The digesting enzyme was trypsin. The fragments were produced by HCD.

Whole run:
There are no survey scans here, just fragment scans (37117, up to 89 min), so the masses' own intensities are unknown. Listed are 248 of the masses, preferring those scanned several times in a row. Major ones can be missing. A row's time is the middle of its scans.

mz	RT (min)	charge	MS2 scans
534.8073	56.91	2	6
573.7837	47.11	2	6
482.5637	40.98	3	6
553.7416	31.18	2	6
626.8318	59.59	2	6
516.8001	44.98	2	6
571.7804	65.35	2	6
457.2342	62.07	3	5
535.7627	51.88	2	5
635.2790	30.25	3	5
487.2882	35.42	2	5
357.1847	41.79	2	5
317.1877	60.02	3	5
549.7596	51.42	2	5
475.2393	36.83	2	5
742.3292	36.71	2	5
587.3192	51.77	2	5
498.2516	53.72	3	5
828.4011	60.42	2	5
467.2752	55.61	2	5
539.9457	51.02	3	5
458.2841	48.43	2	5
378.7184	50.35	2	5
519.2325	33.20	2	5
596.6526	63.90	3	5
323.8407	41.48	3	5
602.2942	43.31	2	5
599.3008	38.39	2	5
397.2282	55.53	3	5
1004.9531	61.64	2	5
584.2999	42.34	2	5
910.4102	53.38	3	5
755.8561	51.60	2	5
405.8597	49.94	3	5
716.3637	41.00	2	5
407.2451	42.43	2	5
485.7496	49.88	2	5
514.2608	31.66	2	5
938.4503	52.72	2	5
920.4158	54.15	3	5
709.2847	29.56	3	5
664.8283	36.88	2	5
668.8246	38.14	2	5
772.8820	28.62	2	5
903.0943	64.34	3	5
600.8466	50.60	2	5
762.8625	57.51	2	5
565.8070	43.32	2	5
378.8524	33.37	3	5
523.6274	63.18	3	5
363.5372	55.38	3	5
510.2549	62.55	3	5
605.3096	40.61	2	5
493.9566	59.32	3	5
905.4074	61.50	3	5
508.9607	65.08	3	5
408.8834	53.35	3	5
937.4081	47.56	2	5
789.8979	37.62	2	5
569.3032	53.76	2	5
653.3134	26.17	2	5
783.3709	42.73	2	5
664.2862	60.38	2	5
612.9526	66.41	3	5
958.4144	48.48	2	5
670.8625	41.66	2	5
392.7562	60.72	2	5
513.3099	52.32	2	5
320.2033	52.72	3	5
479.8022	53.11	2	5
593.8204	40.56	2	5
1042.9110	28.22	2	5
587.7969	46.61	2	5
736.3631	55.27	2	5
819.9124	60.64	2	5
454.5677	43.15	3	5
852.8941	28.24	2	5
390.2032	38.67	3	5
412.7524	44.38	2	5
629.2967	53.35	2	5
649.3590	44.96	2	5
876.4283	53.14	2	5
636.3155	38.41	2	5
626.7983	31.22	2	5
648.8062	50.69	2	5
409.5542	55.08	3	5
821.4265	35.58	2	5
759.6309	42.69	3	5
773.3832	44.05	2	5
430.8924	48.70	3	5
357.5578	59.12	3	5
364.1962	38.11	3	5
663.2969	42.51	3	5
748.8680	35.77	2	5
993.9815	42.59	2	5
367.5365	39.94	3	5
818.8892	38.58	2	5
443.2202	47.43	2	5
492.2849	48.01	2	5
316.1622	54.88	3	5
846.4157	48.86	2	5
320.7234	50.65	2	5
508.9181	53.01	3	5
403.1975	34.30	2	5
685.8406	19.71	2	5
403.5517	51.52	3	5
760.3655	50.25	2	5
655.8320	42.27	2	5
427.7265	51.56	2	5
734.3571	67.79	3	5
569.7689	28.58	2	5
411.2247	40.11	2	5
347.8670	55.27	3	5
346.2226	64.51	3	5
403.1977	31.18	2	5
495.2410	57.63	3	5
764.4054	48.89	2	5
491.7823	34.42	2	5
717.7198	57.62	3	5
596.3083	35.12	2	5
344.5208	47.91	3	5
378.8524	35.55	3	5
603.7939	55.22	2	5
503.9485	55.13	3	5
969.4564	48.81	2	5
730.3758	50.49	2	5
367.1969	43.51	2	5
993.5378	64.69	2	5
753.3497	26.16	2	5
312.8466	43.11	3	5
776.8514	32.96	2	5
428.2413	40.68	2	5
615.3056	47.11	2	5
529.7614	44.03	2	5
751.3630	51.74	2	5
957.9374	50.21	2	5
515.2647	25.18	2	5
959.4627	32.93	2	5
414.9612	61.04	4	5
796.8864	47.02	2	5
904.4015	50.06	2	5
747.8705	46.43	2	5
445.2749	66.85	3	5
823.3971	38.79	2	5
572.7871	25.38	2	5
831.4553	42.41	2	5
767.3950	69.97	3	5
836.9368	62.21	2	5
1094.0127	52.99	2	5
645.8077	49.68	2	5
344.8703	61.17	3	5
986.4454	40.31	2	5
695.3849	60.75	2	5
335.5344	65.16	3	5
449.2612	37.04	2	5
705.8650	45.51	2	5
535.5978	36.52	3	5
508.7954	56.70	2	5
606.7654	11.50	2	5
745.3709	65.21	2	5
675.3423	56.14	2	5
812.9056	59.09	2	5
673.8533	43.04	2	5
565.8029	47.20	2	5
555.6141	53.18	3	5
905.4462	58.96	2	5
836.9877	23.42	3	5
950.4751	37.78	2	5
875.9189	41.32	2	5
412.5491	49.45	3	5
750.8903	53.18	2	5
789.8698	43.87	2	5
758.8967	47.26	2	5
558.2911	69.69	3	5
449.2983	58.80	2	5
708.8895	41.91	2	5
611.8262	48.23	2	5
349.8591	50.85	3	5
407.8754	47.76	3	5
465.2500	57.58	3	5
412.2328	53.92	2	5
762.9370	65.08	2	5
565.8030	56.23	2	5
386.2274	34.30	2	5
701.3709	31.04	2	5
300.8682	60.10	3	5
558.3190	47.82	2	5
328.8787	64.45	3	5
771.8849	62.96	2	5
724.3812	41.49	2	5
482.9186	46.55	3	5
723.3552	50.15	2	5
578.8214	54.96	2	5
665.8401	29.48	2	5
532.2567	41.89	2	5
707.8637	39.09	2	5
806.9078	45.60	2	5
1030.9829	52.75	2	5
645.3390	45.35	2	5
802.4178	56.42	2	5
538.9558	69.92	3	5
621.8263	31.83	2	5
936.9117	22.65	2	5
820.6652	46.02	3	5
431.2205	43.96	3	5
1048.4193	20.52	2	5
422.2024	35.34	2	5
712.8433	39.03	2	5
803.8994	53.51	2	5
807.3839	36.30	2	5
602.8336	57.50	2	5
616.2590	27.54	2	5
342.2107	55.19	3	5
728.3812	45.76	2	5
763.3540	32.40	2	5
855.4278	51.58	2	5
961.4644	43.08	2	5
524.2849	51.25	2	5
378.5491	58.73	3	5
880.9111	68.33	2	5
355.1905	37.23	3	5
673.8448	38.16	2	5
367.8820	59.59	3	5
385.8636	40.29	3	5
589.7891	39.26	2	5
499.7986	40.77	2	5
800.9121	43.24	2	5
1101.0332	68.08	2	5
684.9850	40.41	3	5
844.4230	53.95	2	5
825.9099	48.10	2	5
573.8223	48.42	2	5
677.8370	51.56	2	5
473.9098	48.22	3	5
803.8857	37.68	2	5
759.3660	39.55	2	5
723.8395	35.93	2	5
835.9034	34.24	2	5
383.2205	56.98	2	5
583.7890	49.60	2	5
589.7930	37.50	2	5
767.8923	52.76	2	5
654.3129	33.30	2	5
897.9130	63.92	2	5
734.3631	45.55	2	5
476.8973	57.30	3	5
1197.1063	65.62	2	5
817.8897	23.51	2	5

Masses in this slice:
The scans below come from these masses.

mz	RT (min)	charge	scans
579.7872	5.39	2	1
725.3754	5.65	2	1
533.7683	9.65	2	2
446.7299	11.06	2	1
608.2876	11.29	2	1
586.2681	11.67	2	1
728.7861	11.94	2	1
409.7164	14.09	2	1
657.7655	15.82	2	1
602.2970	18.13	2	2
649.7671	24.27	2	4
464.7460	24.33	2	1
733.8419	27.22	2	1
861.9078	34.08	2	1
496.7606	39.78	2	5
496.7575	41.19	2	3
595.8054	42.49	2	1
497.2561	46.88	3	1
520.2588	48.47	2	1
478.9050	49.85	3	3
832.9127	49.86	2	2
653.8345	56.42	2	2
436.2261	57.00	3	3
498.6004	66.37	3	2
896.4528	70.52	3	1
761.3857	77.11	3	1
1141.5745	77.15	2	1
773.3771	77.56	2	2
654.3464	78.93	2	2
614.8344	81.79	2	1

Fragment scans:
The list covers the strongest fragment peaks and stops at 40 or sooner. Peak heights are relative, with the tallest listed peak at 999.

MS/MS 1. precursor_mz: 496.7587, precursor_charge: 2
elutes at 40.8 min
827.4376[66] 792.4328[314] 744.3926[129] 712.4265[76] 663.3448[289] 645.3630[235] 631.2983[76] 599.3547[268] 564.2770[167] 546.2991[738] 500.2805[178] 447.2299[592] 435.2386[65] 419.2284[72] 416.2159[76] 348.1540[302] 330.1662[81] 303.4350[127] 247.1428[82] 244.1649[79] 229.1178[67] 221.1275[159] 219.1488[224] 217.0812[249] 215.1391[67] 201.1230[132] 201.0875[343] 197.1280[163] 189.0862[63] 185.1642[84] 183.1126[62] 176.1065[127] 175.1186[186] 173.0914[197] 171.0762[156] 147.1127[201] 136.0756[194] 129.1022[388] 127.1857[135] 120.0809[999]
Proposed peptide: AEFVVGGASR (0.90)
Ion assignments:
ion	m/z
y1	175.1186
y7	645.3630
y8	792.4328
b2	201.0875
b3	348.1540
b4	447.2299
b5	546.2991
a2	173.0914
a4	419.2284
internal FV-CO	219.1488
internal FV	247.1428
F immonium	120.0809

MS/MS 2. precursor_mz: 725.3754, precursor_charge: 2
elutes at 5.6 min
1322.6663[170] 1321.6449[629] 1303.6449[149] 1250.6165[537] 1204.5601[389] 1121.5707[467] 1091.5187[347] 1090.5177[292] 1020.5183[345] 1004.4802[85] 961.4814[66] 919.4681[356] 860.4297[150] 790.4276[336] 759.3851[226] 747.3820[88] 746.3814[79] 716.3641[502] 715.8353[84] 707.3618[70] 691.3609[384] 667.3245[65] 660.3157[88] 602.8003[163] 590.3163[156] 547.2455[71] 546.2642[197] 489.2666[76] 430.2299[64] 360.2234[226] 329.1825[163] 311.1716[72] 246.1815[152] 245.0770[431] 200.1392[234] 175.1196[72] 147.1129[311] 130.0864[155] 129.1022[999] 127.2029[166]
Proposed peptide: KAETTEVTTENVK (0.99)
Ion assignments:
ion	m/z
y1	147.1129
y2	246.1815
y3	360.2234
y4	489.2666
y5	590.3163
y6	691.3609
y7	790.4276
y8	919.4681
y9	1020.5183
y10	1121.5707
y11	1250.6165
y12	1321.6449
b2	200.1392
b3	329.1825
b4	430.2299
b6	660.3157
b7	759.3851
b8	860.4297
b9	961.4814
b10	1090.5177
b11	1204.5601
b12	1303.6449
y1-H2O	129.1022
y1-NH3	130.0864
b3-H2O	311.1716
precursor-H2O(2+)	716.3641
b10 isotope	1091.5187

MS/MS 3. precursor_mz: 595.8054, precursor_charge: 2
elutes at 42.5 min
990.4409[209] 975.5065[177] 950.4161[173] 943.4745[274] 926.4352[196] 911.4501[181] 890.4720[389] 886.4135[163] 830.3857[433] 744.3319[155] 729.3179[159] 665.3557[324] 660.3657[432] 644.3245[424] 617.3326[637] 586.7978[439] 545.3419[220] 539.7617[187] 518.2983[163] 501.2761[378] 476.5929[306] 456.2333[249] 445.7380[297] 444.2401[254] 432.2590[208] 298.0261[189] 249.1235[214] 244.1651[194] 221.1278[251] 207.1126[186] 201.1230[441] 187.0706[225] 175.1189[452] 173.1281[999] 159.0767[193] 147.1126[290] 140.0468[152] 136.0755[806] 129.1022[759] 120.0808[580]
Proposed peptide: QSDSLDISAVR (0.90)
Ion assignments:
ion	m/z
y1	175.1189
y4	432.2590
y5	545.3419
y6	660.3657
y9	975.5065
precursor-H2O(2+)	586.7978

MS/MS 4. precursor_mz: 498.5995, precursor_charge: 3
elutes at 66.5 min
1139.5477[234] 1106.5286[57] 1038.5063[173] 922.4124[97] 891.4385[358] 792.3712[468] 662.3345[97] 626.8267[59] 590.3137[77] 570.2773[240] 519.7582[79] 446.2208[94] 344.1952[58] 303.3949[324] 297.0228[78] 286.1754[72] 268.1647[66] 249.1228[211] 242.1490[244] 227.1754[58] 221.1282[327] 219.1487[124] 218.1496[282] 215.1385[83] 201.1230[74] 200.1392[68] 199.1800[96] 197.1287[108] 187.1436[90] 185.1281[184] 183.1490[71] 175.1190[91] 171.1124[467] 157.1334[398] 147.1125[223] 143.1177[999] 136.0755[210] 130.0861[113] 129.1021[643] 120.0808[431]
Proposed peptide: GLAITFVSDEKDAK (0.99)
Ion assignments:
ion	m/z
y1	147.1125
y2	218.1496
y5	590.3137
y7	792.3712
y8	891.4385
y8(2+)	446.2208
y9	1038.5063
y9(2+)	519.7582
y10	1139.5477
y10(2+)	570.2773
y11(2+)	626.8267
y12(2+)	662.3345
b2	171.1124
b3	242.1490
y1-H2O	129.1021
y1-NH3	130.0861
y2-H2O	200.1392
y2-NH3	201.1230
a2	143.1177
internal LA-CO	157.1334
internal LA	185.1281
internal IT-CO	187.1436
internal IT-H2O	197.1287
internal IT	215.1385
internal TF-CO	221.1282
internal TF	249.1228
internal AIT-H2O	268.1647
internal AIT	286.1754
F immonium	120.0808

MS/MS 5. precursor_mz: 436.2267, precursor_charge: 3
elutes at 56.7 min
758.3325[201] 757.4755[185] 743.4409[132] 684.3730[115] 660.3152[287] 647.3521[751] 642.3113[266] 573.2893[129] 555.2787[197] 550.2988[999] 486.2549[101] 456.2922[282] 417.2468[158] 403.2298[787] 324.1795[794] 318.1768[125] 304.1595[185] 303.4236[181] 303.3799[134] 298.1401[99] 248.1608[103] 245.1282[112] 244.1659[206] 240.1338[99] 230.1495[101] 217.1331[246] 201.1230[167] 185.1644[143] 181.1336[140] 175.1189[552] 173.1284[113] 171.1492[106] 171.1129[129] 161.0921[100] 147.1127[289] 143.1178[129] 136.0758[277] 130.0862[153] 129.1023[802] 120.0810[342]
Proposed peptide: KEVESSPFVER (0.99)
Ion assignments:
ion	m/z
y1	175.1189
y2	304.1595
y3	403.2298
y4	550.2988
y5	647.3521
y5(2+)	324.1795
b4	486.2549
b5	573.2893
b6	660.3152
b2-H2O	240.1338
b5-H2O	555.2787
b6-H2O	642.3113
a2	230.1495
internal PF-CO	217.1331
internal PF	245.1282
F immonium	120.0810

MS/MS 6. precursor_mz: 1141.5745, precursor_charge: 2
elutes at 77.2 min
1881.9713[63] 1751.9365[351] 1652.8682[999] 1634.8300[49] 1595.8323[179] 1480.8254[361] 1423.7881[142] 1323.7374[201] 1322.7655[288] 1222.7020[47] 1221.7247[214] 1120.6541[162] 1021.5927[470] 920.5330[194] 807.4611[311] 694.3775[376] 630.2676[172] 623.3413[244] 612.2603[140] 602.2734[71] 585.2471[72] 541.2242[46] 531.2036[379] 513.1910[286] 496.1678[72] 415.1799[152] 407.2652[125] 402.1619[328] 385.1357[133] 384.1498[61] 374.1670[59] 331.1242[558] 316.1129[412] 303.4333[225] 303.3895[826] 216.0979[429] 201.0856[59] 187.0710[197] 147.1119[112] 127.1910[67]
Proposed peptide: SQDAEVGDGTTTVTLLASEFLK (0.99)
Ion assignments:
ion	m/z
y1	147.1119
y3	407.2652
y5	623.3413
y6	694.3775
y7	807.4611
y8	920.5330
y9	1021.5927
y10	1120.6541
y11	1221.7247
y12	1322.7655
y13	1423.7881
y14	1480.8254
y15	1595.8323
y16	1652.8682
y17	1751.9365
b2	216.0979
b3	331.1242
b4	402.1619
b5	531.2036
b6	630.2676
b4-H2O	384.1498
b4-NH3	385.1357
b5-H2O	513.1910
b6-H2O	612.2603
a4	374.1670
a6	602.2734
internal DA	187.0710
internal AE	201.0856
internal DAE	316.1129
internal DAEV	415.1799

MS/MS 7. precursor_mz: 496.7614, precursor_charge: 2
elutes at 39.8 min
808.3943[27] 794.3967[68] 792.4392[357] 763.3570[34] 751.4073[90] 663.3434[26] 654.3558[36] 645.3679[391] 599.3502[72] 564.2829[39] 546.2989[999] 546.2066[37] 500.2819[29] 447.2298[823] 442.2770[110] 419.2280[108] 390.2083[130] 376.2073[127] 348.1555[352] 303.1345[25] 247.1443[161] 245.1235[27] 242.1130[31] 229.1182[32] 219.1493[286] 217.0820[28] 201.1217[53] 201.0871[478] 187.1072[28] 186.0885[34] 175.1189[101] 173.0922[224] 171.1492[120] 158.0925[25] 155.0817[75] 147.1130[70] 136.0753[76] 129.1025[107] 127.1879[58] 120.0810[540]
Same precursor as scan 1. The peaks in common include that scan's b2, b3, b4, b5, y1, y7 and y8.
Proposed peptide: AEFVVGGASR (0.99)
Ion assignments:
ion	m/z
y1	175.1189
y4	390.2083
y7	645.3679
y8	792.4392
b2	201.0871
b3	348.1555
b4	447.2298
b5	546.2989
y1-NH3	158.0925
y2-NH3	245.1235
a2	173.0922
a4	419.2280
internal GGA	186.0885
internal FV-CO	219.1493
internal FV	247.1443
F immonium	120.0810

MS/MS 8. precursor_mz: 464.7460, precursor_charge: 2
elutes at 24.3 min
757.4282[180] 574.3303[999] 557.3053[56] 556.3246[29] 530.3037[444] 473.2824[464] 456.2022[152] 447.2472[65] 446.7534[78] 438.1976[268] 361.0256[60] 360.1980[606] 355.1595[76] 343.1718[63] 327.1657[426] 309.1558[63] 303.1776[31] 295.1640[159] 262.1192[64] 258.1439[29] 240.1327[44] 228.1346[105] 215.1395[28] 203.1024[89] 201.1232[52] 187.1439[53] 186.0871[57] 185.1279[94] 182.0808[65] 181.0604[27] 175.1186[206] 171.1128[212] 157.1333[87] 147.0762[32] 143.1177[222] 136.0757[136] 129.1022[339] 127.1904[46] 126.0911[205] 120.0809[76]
Proposed peptide: (pyro)-QSGVTLGQR (0.99)
Ion assignments:
ion	m/z
y1	175.1186
y2	303.1776
y3	360.1980
y4	473.2824
y5	574.3303
b4	355.1595
y3-NH3	343.1718
y5-H2O	556.3246
y5-NH3	557.3053
b2-H2O	181.0604
b5-H2O	438.1976
a4	327.1657
internal LG-CO	143.1177
internal LG	171.1128
internal GQ	186.0871
internal TL-CO	187.1439
internal VT	201.1232
internal TL	215.1395
internal GVT-H2O	240.1327
internal GVT	258.1439

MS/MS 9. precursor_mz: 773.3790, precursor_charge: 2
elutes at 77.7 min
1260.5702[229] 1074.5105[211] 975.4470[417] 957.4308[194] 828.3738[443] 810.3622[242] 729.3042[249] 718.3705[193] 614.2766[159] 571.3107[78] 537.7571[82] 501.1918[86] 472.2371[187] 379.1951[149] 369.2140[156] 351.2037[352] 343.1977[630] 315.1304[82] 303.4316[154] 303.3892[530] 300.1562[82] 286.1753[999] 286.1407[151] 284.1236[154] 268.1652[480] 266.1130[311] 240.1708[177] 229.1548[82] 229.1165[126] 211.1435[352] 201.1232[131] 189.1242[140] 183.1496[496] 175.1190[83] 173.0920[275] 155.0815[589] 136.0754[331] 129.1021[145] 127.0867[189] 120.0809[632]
Proposed peptide: AAGDGELDVFVEGPLG (0.99)
Ion assignments:
ion	m/z
y2	189.1242
y3	286.1753
y4	343.1977
y5	472.2371
y6	571.3107
y7	718.3705
b4	315.1304
b6	501.1918
b7	614.2766
b8	729.3042
b9	828.3738
b10	975.4470
b11	1074.5105
b13	1260.5702
y3-H2O	268.1652
b9-H2O	810.3622
b10-H2O	957.4308
internal GP-CO	127.0867
internal GP	155.0815
internal PL-CO	183.1496
internal LD-CO	201.1232
internal PL	211.1435
internal LD	229.1165
internal EGP-H2O	266.1130
internal EGP	284.1236
internal VEG	286.1407
internal GEL	300.1562
F immonium	120.0809

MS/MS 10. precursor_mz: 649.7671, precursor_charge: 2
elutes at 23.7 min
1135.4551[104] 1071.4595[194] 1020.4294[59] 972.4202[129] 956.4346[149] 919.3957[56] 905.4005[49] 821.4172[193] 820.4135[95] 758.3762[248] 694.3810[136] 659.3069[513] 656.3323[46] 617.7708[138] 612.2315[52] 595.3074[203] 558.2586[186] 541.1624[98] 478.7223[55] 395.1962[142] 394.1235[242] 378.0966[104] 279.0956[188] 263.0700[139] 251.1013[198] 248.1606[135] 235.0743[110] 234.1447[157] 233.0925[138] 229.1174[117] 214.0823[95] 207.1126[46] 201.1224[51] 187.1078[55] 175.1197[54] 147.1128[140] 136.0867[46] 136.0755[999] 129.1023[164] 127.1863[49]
Proposed peptide: YDDM(ox)VTYM(ox)TK (0.99)
Ion assignments:
ion	m/z
y1	147.1128
y2	248.1606
y3	395.1962
y4	558.2586
y5	659.3069
y6	758.3762
y7	905.4005
y8	1020.4294
y9	1135.4551
b2	279.0956
b3	394.1235
b4	541.1624
y1-H2O	129.1023
y5-CH4SO	595.3074
y6-CH4SO	694.3810
y8-CH4SO	956.4346
y9-CH4SO	1071.4595
a2	251.1013
precursor-CH4SO(2+)	617.7708
internal VT	201.1224
internal DM(ox)-CO	235.0743
internal DM(ox)	263.0700
internal DDM(ox)	378.0966
Y immonium	136.0755

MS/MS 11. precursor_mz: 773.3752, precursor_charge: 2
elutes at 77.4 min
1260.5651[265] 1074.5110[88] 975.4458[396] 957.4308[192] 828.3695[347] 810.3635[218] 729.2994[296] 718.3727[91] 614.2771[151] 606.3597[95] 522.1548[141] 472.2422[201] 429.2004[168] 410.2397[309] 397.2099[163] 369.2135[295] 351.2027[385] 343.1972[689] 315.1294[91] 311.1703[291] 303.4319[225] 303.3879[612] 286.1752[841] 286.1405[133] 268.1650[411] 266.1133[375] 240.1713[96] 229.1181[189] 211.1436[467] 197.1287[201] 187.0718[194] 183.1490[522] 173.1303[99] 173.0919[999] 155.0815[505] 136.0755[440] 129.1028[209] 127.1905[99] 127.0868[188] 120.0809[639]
The same precursor as scan 9 and at about the same time. Shared peaks include that scan's b9, b10, b11, b13, y3, y4, y5 and y7.
Proposed peptide: AAGDGELDVFVEGPLG (0.99)
Ion assignments:
ion	m/z
y3	286.1752
y4	343.1972
y5	472.2422
y7	718.3727
b4	315.1294
b7	614.2771
b8	729.2994
b9	828.3695
b10	975.4458
b11	1074.5110
b13	1260.5651
y3-H2O	268.1650
b9-H2O	810.3635
b10-H2O	957.4308
internal VEG	286.1405
internal EGPL	397.2099
F immonium	120.0809

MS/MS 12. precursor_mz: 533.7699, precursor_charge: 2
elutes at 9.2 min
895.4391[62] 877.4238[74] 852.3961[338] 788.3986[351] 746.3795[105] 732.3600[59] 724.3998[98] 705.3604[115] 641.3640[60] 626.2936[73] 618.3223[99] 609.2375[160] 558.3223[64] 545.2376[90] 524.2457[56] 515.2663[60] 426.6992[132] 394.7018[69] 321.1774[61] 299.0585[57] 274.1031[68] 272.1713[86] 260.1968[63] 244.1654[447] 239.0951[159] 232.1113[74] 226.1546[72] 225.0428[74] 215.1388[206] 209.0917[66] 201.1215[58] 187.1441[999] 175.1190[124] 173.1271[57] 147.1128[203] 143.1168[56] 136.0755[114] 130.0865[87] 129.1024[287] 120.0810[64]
Proposed peptide: TIM(ox)M(ox)TNVPK (0.99)
Ion assignments:
ion	m/z
y1	147.1128
y2	244.1654
y5	558.3223
y6	705.3604
y7	852.3961
y7(2+)	426.6992
b2	215.1388
y1-H2O	129.1024
y1-NH3	130.0865
y2-H2O	226.1546
y6-CH4SO	641.3640
y7-CH4SO	788.3986
y7-CH4SO(2+)	394.7018
a2	187.1441

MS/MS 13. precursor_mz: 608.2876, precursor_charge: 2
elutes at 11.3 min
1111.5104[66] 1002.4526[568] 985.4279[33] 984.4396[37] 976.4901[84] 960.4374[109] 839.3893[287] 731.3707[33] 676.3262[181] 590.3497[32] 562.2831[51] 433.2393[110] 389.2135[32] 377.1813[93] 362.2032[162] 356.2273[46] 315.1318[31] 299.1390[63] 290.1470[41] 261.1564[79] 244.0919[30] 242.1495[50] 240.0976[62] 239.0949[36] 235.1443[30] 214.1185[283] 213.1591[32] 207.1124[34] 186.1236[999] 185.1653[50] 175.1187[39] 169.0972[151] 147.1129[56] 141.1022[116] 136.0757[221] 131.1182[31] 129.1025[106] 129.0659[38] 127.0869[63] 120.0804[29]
Proposed peptide: NVYYSPSTER (0.75)
Ion assignments:
ion	m/z
y1	175.1187
y6	676.3262
y7	839.3893
y8	1002.4526
b2	214.1185
b3	377.1813
y8-H2O	984.4396
y8-NH3	985.4279
a2	186.1236
Y immonium	136.0757

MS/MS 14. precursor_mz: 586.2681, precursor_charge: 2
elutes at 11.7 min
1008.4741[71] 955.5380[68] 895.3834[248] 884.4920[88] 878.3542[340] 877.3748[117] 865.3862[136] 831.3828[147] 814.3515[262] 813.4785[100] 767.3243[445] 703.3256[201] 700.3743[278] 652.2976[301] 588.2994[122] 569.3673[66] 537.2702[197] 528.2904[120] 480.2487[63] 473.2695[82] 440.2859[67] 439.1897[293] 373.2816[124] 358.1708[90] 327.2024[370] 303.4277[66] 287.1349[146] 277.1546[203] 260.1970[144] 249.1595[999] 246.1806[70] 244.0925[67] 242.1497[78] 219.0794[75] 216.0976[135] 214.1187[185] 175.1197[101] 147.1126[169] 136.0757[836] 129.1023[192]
Proposed peptide: YLQDN(deam)GSM(ox)VK (0.99)
Ion assignments:
ion	m/z
y1	147.1126
y2	246.1806
y4	480.2487
y5	537.2702
y6	652.2976
y7	767.3243
y8	895.3834
y9	1008.4741
b2	277.1546
y1-H2O	129.1023
y5-CH4SO	473.2695
y6-CH4SO	588.2994
y7-CH4SO	703.3256
y8-CH4SO	831.3828
y8-H2O	877.3748
y8-NH3	878.3542
y8-H2O(2+)	439.1897
a2	249.1595
internal QD-CO	216.0976
internal LQ	242.1497
internal QD	244.0925
Y immonium	136.0757

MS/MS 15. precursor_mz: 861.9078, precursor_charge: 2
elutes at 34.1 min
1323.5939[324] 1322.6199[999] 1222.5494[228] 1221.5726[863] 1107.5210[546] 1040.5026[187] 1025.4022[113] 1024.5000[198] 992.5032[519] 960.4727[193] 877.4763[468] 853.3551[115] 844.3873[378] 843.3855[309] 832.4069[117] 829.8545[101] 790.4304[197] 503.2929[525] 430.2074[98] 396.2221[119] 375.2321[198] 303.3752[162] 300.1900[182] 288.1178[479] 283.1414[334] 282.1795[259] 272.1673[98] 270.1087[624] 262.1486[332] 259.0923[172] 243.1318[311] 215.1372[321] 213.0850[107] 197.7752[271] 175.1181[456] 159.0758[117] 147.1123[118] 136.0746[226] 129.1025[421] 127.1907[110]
Proposed peptide: ASELTNDDSSTVQLSR (0.99)
Ion assignments:
ion	m/z
y1	175.1181
y2	262.1486
y3	375.2321
y4	503.2929
y7	790.4304
y8	877.4763
y9	992.5032
y10	1107.5210
y11	1221.5726
y12	1322.6199
b2	159.0758
b3	288.1178
b3-H2O	270.1087
internal LT	215.1372
internal EL	243.1318

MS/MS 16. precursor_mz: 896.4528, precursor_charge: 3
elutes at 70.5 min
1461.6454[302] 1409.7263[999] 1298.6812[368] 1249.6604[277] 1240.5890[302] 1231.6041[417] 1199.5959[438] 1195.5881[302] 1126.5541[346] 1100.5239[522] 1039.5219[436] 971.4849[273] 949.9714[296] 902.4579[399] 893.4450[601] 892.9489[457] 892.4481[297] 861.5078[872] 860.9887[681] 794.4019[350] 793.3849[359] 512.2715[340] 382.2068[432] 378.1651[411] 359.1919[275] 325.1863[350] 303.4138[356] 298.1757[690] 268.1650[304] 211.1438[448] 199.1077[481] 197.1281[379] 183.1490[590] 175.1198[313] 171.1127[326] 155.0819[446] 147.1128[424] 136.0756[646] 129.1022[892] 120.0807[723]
Proposed peptide: TPVVDYLNPIIADADTGHGGITATM(ox)K isolated at M+1 (0.70); else TPVVDYLNPIIADADTGHGGLTATM(ox)K isolated at M+1 (0.15)
Ion assignments under the best match:
ion	m/z
y1	147.1128
y8	794.4019
y15	1461.6454
y18(2+)	892.9489
y19(2+)	949.9714
b2	199.1077
b3	298.1757
b5	512.2715
b8	902.4579
y1-H2O	129.1022
y3-NH3	378.1651
a2	171.1127
internal LNP	325.1863
Y immonium	136.0756
y18(2+) isotope	893.4450

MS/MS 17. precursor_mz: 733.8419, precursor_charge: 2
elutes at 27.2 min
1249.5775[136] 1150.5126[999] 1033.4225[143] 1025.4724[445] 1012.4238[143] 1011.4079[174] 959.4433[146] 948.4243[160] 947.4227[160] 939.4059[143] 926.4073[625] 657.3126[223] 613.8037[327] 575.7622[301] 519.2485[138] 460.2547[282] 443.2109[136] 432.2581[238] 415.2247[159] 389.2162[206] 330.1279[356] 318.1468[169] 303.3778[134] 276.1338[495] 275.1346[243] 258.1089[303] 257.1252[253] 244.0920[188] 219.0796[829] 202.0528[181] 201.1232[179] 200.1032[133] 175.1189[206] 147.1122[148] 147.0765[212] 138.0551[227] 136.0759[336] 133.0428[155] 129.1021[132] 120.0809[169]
Proposed peptide: LN(deam)GGLGTSM(ox)GC(cam)TGPK (0.20); else LNGGLGTSM(ox)GC(cam)TGPK isolated at M+1 (0.20)
Ion assignments under the best match:
ion	m/z
y1	147.1122
y10	1011.4079
y1-H2O	129.1021
y10-CH4SO	947.4227
a2	201.1232
C(cam) immonium	133.0428
y10-CH4SO isotope	948.4243

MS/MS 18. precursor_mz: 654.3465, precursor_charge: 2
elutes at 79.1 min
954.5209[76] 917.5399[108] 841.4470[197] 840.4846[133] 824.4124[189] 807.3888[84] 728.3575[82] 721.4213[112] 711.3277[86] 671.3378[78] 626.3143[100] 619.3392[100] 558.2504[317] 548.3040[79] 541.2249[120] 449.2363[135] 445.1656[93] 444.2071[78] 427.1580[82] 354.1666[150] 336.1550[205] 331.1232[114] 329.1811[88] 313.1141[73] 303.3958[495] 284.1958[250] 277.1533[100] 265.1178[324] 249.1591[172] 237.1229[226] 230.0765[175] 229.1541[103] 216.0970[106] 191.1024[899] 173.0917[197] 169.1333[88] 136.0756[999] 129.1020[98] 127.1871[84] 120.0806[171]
Proposed peptide: NDTNLIGLLYTA (0.99)
Ion assignments:
ion	m/z
y2	191.1024
y3	354.1666
b2	230.0765
b3	331.1232
b4	445.1656
b5	558.2504
b6	671.3378
b7	728.3575
b8	841.4470
b9	954.5209
y2-H2O	173.0917
y3-H2O	336.1550
y4-H2O	449.2363
y6-H2O	619.3392
b3-H2O	313.1141
b4-H2O	427.1580
b5-NH3	541.2249
b7-NH3	711.3277
b8-NH3	824.4124
internal TN	216.0970
internal YT-CO	237.1229
internal LY-CO	249.1591
internal YT	265.1178
internal LY	277.1533
internal LIG	284.1958
internal TNL	329.1811
internal DTNL	444.2071
Y immonium	136.0756

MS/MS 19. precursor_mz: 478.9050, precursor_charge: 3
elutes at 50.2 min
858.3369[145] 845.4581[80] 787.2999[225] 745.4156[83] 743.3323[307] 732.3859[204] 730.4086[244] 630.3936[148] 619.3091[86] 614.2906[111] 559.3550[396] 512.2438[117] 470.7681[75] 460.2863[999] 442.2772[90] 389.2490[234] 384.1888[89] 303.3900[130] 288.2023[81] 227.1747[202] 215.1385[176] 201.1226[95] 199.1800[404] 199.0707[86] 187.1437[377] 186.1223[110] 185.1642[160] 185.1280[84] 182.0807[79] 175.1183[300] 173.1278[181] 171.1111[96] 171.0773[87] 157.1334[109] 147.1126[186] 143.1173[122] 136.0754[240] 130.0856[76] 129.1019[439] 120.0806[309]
Proposed peptide: ESGKQC(cam)DAVATLR (0.99)
Ion assignments:
ion	m/z
y1	175.1183
y2	288.2023
y3	389.2490
y4	460.2863
y5	559.3550
y6	630.3936
y7	745.4156
y3-H2O(2+)	186.1223
y4-H2O	442.2772
b2-H2O	199.0707
b4-H2O	384.1888
b5-H2O	512.2438
b7-H2O	787.2999
b8-H2O	858.3369

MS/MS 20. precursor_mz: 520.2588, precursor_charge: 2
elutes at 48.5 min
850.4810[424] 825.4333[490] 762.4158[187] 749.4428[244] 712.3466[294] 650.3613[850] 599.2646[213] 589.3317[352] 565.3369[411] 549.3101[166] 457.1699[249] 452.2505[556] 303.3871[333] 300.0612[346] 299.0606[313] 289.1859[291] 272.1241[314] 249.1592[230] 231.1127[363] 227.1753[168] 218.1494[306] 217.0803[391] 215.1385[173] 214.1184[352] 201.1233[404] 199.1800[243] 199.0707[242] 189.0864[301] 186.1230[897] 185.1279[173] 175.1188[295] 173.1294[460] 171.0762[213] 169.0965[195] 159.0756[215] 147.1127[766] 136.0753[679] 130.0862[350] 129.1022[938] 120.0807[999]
Proposed peptide: (pyro)-QFSEIYAAK (0.99)
Ion assignments:
ion	m/z
y1	147.1127
y2	218.1494
y3	289.1859
y4	452.2505
y5	565.3369
y1-H2O	129.1022
y1-NH3	130.0862
y2-NH3	201.1233
b4-H2O	457.1699
a2	231.1127
F immonium	120.0807
Y immonium	136.0753

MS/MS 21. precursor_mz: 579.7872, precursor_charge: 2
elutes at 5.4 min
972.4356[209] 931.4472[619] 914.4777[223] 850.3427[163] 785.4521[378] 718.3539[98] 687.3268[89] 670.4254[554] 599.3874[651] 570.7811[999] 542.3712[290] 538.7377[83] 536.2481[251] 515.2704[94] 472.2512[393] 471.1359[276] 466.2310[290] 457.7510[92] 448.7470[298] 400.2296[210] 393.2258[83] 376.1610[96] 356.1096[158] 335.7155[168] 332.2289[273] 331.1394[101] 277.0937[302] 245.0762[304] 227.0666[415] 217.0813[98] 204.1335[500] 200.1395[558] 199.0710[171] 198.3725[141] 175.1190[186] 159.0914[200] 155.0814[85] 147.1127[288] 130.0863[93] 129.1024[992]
Proposed peptide: EDEDAGPLKGK (0.99)
Ion assignments:
ion	m/z
y1	147.1127
y2	204.1335
y3	332.2289
y5	542.3712
y6	599.3874
y7	670.4254
y7(2+)	335.7155
y8	785.4521
y8(2+)	393.2258
y9(2+)	457.7510
y10(2+)	515.2704
b2	245.0762
y1-H2O	129.1024
y1-NH3	130.0863
y9-H2O(2+)	448.7470
b2-H2O	227.0666
b3-H2O	356.1096
b4-H2O	471.1359
a2	217.0813
precursor-H2O(2+)	570.7811
internal GP	155.0814

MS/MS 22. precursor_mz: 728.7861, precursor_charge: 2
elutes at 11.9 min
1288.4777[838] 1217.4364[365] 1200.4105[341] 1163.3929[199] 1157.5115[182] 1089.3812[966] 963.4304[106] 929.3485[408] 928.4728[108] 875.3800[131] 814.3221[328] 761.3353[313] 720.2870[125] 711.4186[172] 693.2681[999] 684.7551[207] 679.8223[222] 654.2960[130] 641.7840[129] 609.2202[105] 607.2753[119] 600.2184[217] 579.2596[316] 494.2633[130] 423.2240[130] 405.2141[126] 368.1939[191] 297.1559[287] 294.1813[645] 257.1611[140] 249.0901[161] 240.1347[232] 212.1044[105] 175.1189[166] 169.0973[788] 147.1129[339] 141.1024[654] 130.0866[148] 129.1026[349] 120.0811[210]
Proposed peptide: APAQC(cam)DC(cam)C(cam)AEFK (0.99)
Ion assignments:
ion	m/z
y1	147.1129
y2	294.1813
y3	423.2240
y4	494.2633
y5	654.2960
y6	814.3221
y7	929.3485
y8	1089.3812
y9	1217.4364
y9(2+)	609.2202
y10	1288.4777
y11(2+)	693.2681
b2	169.0973
b3	240.1347
b4	368.1939
b10	1163.3929
y1-H2O	129.1026
y1-NH3	130.0866
y3-H2O	405.2141
y9-NH3	1200.4105
y9-H2O(2+)	600.2184
y11-NH3(2+)	684.7551
a2	141.1024
internal PAQ	297.1559
F immonium	120.0811

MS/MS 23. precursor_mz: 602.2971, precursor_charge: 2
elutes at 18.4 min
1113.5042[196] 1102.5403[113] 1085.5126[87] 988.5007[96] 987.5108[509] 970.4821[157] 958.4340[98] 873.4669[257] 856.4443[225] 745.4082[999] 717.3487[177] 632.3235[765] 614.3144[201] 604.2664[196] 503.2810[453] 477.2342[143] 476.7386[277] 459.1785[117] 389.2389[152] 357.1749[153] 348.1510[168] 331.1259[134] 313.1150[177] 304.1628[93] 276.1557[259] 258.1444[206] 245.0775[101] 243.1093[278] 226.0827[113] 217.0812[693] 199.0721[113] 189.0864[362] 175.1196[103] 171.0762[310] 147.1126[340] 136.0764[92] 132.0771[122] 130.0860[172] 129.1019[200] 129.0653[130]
Proposed peptide: TDNQLENLEK (0.99)
Ion assignments:
ion	m/z
y1	147.1126
y2	276.1557
y3	389.2389
y4	503.2810
y5	632.3235
y6	745.4082
y7	873.4669
y8	987.5108
y9	1102.5403
b2	217.0812
b3	331.1259
b4	459.1785
y1-H2O	129.1019
y1-NH3	130.0860
y2-H2O	258.1444
y5-H2O	614.3144
y7-NH3	856.4443
y8-NH3	970.4821
y9-NH3	1085.5126
b2-H2O	199.0721
b3-H2O	313.1150
a2	189.0864
internal NQ	243.1093
internal LEN	357.1749

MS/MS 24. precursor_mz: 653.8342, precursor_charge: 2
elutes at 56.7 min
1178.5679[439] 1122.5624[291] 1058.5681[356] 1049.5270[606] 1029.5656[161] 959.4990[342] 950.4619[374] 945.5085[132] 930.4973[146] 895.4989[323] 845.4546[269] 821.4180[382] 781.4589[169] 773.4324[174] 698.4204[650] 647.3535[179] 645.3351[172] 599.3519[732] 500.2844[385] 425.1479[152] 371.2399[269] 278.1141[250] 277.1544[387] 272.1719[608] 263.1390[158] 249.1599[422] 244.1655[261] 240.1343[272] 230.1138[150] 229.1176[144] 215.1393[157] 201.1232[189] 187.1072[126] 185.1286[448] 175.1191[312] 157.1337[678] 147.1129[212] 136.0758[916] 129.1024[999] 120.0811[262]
Proposed peptide: KEVESSPFVER (0.98)
Ion assignments:
ion	m/z
y1	175.1191
y5	647.3535
y7	821.4180
y8	950.4619
y9	1049.5270
y10	1178.5679
b2-H2O	240.1343
F immonium	120.0811

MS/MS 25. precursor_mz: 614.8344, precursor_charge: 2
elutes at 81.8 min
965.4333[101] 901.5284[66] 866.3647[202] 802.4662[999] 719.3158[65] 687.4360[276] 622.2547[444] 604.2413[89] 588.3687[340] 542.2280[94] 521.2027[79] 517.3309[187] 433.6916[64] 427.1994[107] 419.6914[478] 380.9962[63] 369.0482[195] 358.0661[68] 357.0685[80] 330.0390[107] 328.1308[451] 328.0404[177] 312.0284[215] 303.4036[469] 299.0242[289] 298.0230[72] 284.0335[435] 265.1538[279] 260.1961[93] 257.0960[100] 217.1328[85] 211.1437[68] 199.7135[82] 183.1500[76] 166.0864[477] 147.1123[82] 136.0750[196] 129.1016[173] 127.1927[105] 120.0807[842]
Proposed peptide: C(pyrocam)LAVDVAGSLLK (0.75)
Ion assignments:
ion	m/z
y1	147.1123
y2	260.1961
y5	517.3309
y6	588.3687
y7	687.4360
y8	802.4662
y9	901.5284
b2	257.0960
b3	328.1308
b4	427.1994
b5	542.2280
y1-H2O	129.1016

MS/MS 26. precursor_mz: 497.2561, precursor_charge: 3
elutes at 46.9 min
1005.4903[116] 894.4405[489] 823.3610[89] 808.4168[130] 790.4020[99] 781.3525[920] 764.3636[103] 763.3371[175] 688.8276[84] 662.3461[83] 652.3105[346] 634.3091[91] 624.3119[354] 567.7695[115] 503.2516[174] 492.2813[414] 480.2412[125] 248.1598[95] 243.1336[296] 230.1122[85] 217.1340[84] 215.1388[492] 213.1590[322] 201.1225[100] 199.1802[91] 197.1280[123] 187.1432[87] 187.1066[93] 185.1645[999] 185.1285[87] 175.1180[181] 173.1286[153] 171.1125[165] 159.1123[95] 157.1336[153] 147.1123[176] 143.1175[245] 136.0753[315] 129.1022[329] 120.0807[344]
Proposed peptide: LELESQQEETKR (0.99)
Ion assignments:
ion	m/z
y1	175.1180
y5	662.3461
y6	790.4020
y8	1005.4903
y8(2+)	503.2516
y9(2+)	567.7695
y10(2+)	624.3119
y11(2+)	688.8276
b2	243.1336
a2	215.1388
Further peaks fit a co-eluting peptide: VLEC(cam)PFTK (2+), giving y1 147.1123, b2 213.1590, y2 248.1598, y4 492.2813, y5 652.3105, y6 781.3525, y7 894.4405

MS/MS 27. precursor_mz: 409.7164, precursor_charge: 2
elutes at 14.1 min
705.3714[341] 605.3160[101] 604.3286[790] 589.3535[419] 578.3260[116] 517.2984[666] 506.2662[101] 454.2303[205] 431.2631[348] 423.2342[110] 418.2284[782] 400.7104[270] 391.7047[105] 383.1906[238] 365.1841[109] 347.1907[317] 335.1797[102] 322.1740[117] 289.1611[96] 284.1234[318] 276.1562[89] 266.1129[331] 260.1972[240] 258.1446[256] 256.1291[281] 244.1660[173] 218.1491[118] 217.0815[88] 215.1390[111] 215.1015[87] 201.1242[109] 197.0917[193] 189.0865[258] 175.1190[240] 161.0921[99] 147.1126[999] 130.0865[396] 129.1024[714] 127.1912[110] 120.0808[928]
Proposed peptide: (ac)-ATSVAAEK (0.99)
Ion assignments:
ion	m/z
y1	147.1126
y2	276.1562
y3	347.1907
y4	418.2284
y5	517.2984
y6	604.3286
y7	705.3714
b2	215.1015
y1-H2O	129.1024
y1-NH3	130.0865
y2-H2O	258.1446
b2-H2O	197.0917
b3-H2O	284.1234
b4-H2O	383.1906
b5-H2O	454.2303
precursor-H2O(2+)	400.7104
internal TS-CO	161.0921
internal TS	189.0865

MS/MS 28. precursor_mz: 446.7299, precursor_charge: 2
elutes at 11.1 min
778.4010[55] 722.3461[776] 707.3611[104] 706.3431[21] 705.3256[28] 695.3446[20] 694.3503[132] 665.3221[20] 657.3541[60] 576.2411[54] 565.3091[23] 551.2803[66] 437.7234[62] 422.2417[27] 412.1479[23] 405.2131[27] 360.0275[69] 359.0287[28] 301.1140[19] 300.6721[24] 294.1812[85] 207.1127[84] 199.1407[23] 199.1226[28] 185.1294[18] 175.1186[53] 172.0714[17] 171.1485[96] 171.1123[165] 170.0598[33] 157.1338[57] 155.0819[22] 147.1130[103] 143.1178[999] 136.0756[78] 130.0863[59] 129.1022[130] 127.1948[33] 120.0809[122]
Proposed peptide: GIGNEQFK (0.99)
Ion assignments:
ion	m/z
y1	147.1130
y2	294.1812
y3	422.2417
y4	551.2803
y5	665.3221
y6	722.3461
b2	171.1123
y1-H2O	129.1022
y1-NH3	130.0863
y3-NH3	405.2131
y6-NH3	705.3256
a2	143.1178
precursor-H2O(2+)	437.7234
internal GN	172.0714
internal GNE	301.1140
F immonium	120.0809

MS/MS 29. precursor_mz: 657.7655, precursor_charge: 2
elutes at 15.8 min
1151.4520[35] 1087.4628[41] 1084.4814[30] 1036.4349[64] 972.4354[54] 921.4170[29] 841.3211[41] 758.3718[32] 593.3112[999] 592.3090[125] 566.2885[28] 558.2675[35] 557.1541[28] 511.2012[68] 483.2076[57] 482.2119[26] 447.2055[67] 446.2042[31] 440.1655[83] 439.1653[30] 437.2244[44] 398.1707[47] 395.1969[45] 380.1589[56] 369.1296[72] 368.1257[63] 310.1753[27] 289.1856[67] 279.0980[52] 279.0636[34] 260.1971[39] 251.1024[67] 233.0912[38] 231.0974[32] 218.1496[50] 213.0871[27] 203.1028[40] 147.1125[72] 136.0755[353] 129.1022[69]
Compared with scan 10, this peptide measures about 16.00 Da heavier. Recurring here: that scan's b2, y1, y3, y4 and y6. Shifted by that mass: that scan's b4 to 557.1541, y7 to 921.4170, y8 to 1036.4349, y9 to 1151.4520.
Proposed peptide: YDDM(diox)VTYM(ox)TK (0.90)
Ion assignments:
ion	m/z
y1	147.1125
y3	395.1969
y4	558.2675
y6	758.3718
y7	921.4170
y8	1036.4349
y9	1151.4520
b2	279.0980
b4	557.1541
y1-H2O	129.1022
y8-CH4SO	972.4354
y9-CH4SO	1087.4628
a2	251.1024
Y immonium	136.0755

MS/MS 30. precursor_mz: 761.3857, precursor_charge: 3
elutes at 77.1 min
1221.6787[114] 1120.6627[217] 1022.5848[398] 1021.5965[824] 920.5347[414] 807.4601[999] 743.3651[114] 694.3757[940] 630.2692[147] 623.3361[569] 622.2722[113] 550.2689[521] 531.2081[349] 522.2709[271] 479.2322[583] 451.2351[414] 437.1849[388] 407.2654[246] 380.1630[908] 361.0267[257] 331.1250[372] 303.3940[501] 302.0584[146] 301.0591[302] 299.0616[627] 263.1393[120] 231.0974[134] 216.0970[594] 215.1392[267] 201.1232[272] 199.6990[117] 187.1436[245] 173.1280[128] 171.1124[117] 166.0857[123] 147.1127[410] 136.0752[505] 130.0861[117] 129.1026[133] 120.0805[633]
The same neutral mass as scan 6, at another charge and at about the same time. Shared peaks include that scan's y1, y3, y5, y6, y7, y8, y9 and y10.
Proposed peptide: SQDAEVGDGTTTVTLLASEFLK (0.99)
Ion assignments:
ion	m/z
y1	147.1127
y3	407.2654
y5	623.3361
y6	694.3757
y7	807.4601
y8	920.5347
y9	1021.5965
y10	1120.6627
b2	216.0970
b3	331.1250
b5	531.2081
b6	630.2692
y1-H2O	129.1026
y1-NH3	130.0861
internal TV-CO	173.1280
internal TL-CO	187.1436
internal TV	201.1232
internal TL	215.1392
F immonium	120.0805

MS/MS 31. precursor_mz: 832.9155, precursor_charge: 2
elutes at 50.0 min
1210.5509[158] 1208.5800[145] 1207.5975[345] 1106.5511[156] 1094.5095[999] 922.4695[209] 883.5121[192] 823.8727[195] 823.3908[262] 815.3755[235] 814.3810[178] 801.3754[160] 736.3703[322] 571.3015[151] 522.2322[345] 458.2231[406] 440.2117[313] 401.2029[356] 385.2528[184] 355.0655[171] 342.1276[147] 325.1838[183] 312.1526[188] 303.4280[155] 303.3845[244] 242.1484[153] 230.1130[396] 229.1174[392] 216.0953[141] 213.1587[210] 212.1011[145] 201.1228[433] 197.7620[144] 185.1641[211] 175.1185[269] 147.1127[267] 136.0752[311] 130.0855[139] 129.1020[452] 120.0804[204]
Proposed peptide: DLTQIGDSVTINC(cam)TK (0.99)
Ion assignments:
ion	m/z
y1	147.1127
y4	522.2322
y6	736.3703
y8	922.4695
y10	1094.5095
y11	1207.5975
b2	229.1174
b4	458.2231
b5	571.3015
y1-H2O	129.1020
y1-NH3	130.0855
b3-H2O	312.1526
b4-H2O	440.2117
a2	201.1228
internal TQ-H2O	212.1011
internal TQ	230.1130
internal QI	242.1484

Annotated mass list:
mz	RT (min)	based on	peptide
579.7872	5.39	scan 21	EDEDAGPLKGK
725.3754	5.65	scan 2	KAETTEVTTENVK
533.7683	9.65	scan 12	TIM(ox)M(ox)TNVPK
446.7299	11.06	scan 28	GIGNEQFK
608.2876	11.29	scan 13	NVYYSPSTER (uncertain)
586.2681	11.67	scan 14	YLQDN(deam)GSM(ox)VK
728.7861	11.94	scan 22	APAQC(cam)DC(cam)C(cam)AEFK
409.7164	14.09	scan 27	(ac)-ATSVAAEK
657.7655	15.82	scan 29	YDDM(diox)VTYM(ox)TK
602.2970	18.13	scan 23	TDNQLENLEK
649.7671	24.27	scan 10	YDDM(ox)VTYM(ox)TK
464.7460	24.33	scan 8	(pyro)-QSGVTLGQR
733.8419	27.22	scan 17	LN(deam)GGLGTSM(ox)GC(cam)TGPK (only a guess)
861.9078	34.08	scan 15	ASELTNDDSSTVQLSR
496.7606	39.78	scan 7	AEFVVGGASR
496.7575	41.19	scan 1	AEFVVGGASR
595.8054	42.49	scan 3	QSDSLDISAVR
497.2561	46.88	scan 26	LELESQQEETKR
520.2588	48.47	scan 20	(pyro)-QFSEIYAAK
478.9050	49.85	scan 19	ESGKQC(cam)DAVATLR
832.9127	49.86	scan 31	DLTQIGDSVTINC(cam)TK
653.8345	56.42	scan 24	KEVESSPFVER
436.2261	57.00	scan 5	KEVESSPFVER
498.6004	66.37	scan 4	GLAITFVSDEKDAK
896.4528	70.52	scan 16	TPVVDYLNPIIADADTGHGGITATM(ox)K isolated at M+1 (I or L uncertain)
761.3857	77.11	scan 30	SQDAEVGDGTTTVTLLASEFLK
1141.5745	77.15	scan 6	SQDAEVGDGTTTVTLLASEFLK
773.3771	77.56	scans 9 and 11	AAGDGELDVFVEGPLG
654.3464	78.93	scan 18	NDTNLIGLLYTA
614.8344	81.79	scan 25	C(pyrocam)LAVDVAGSLLK (uncertain)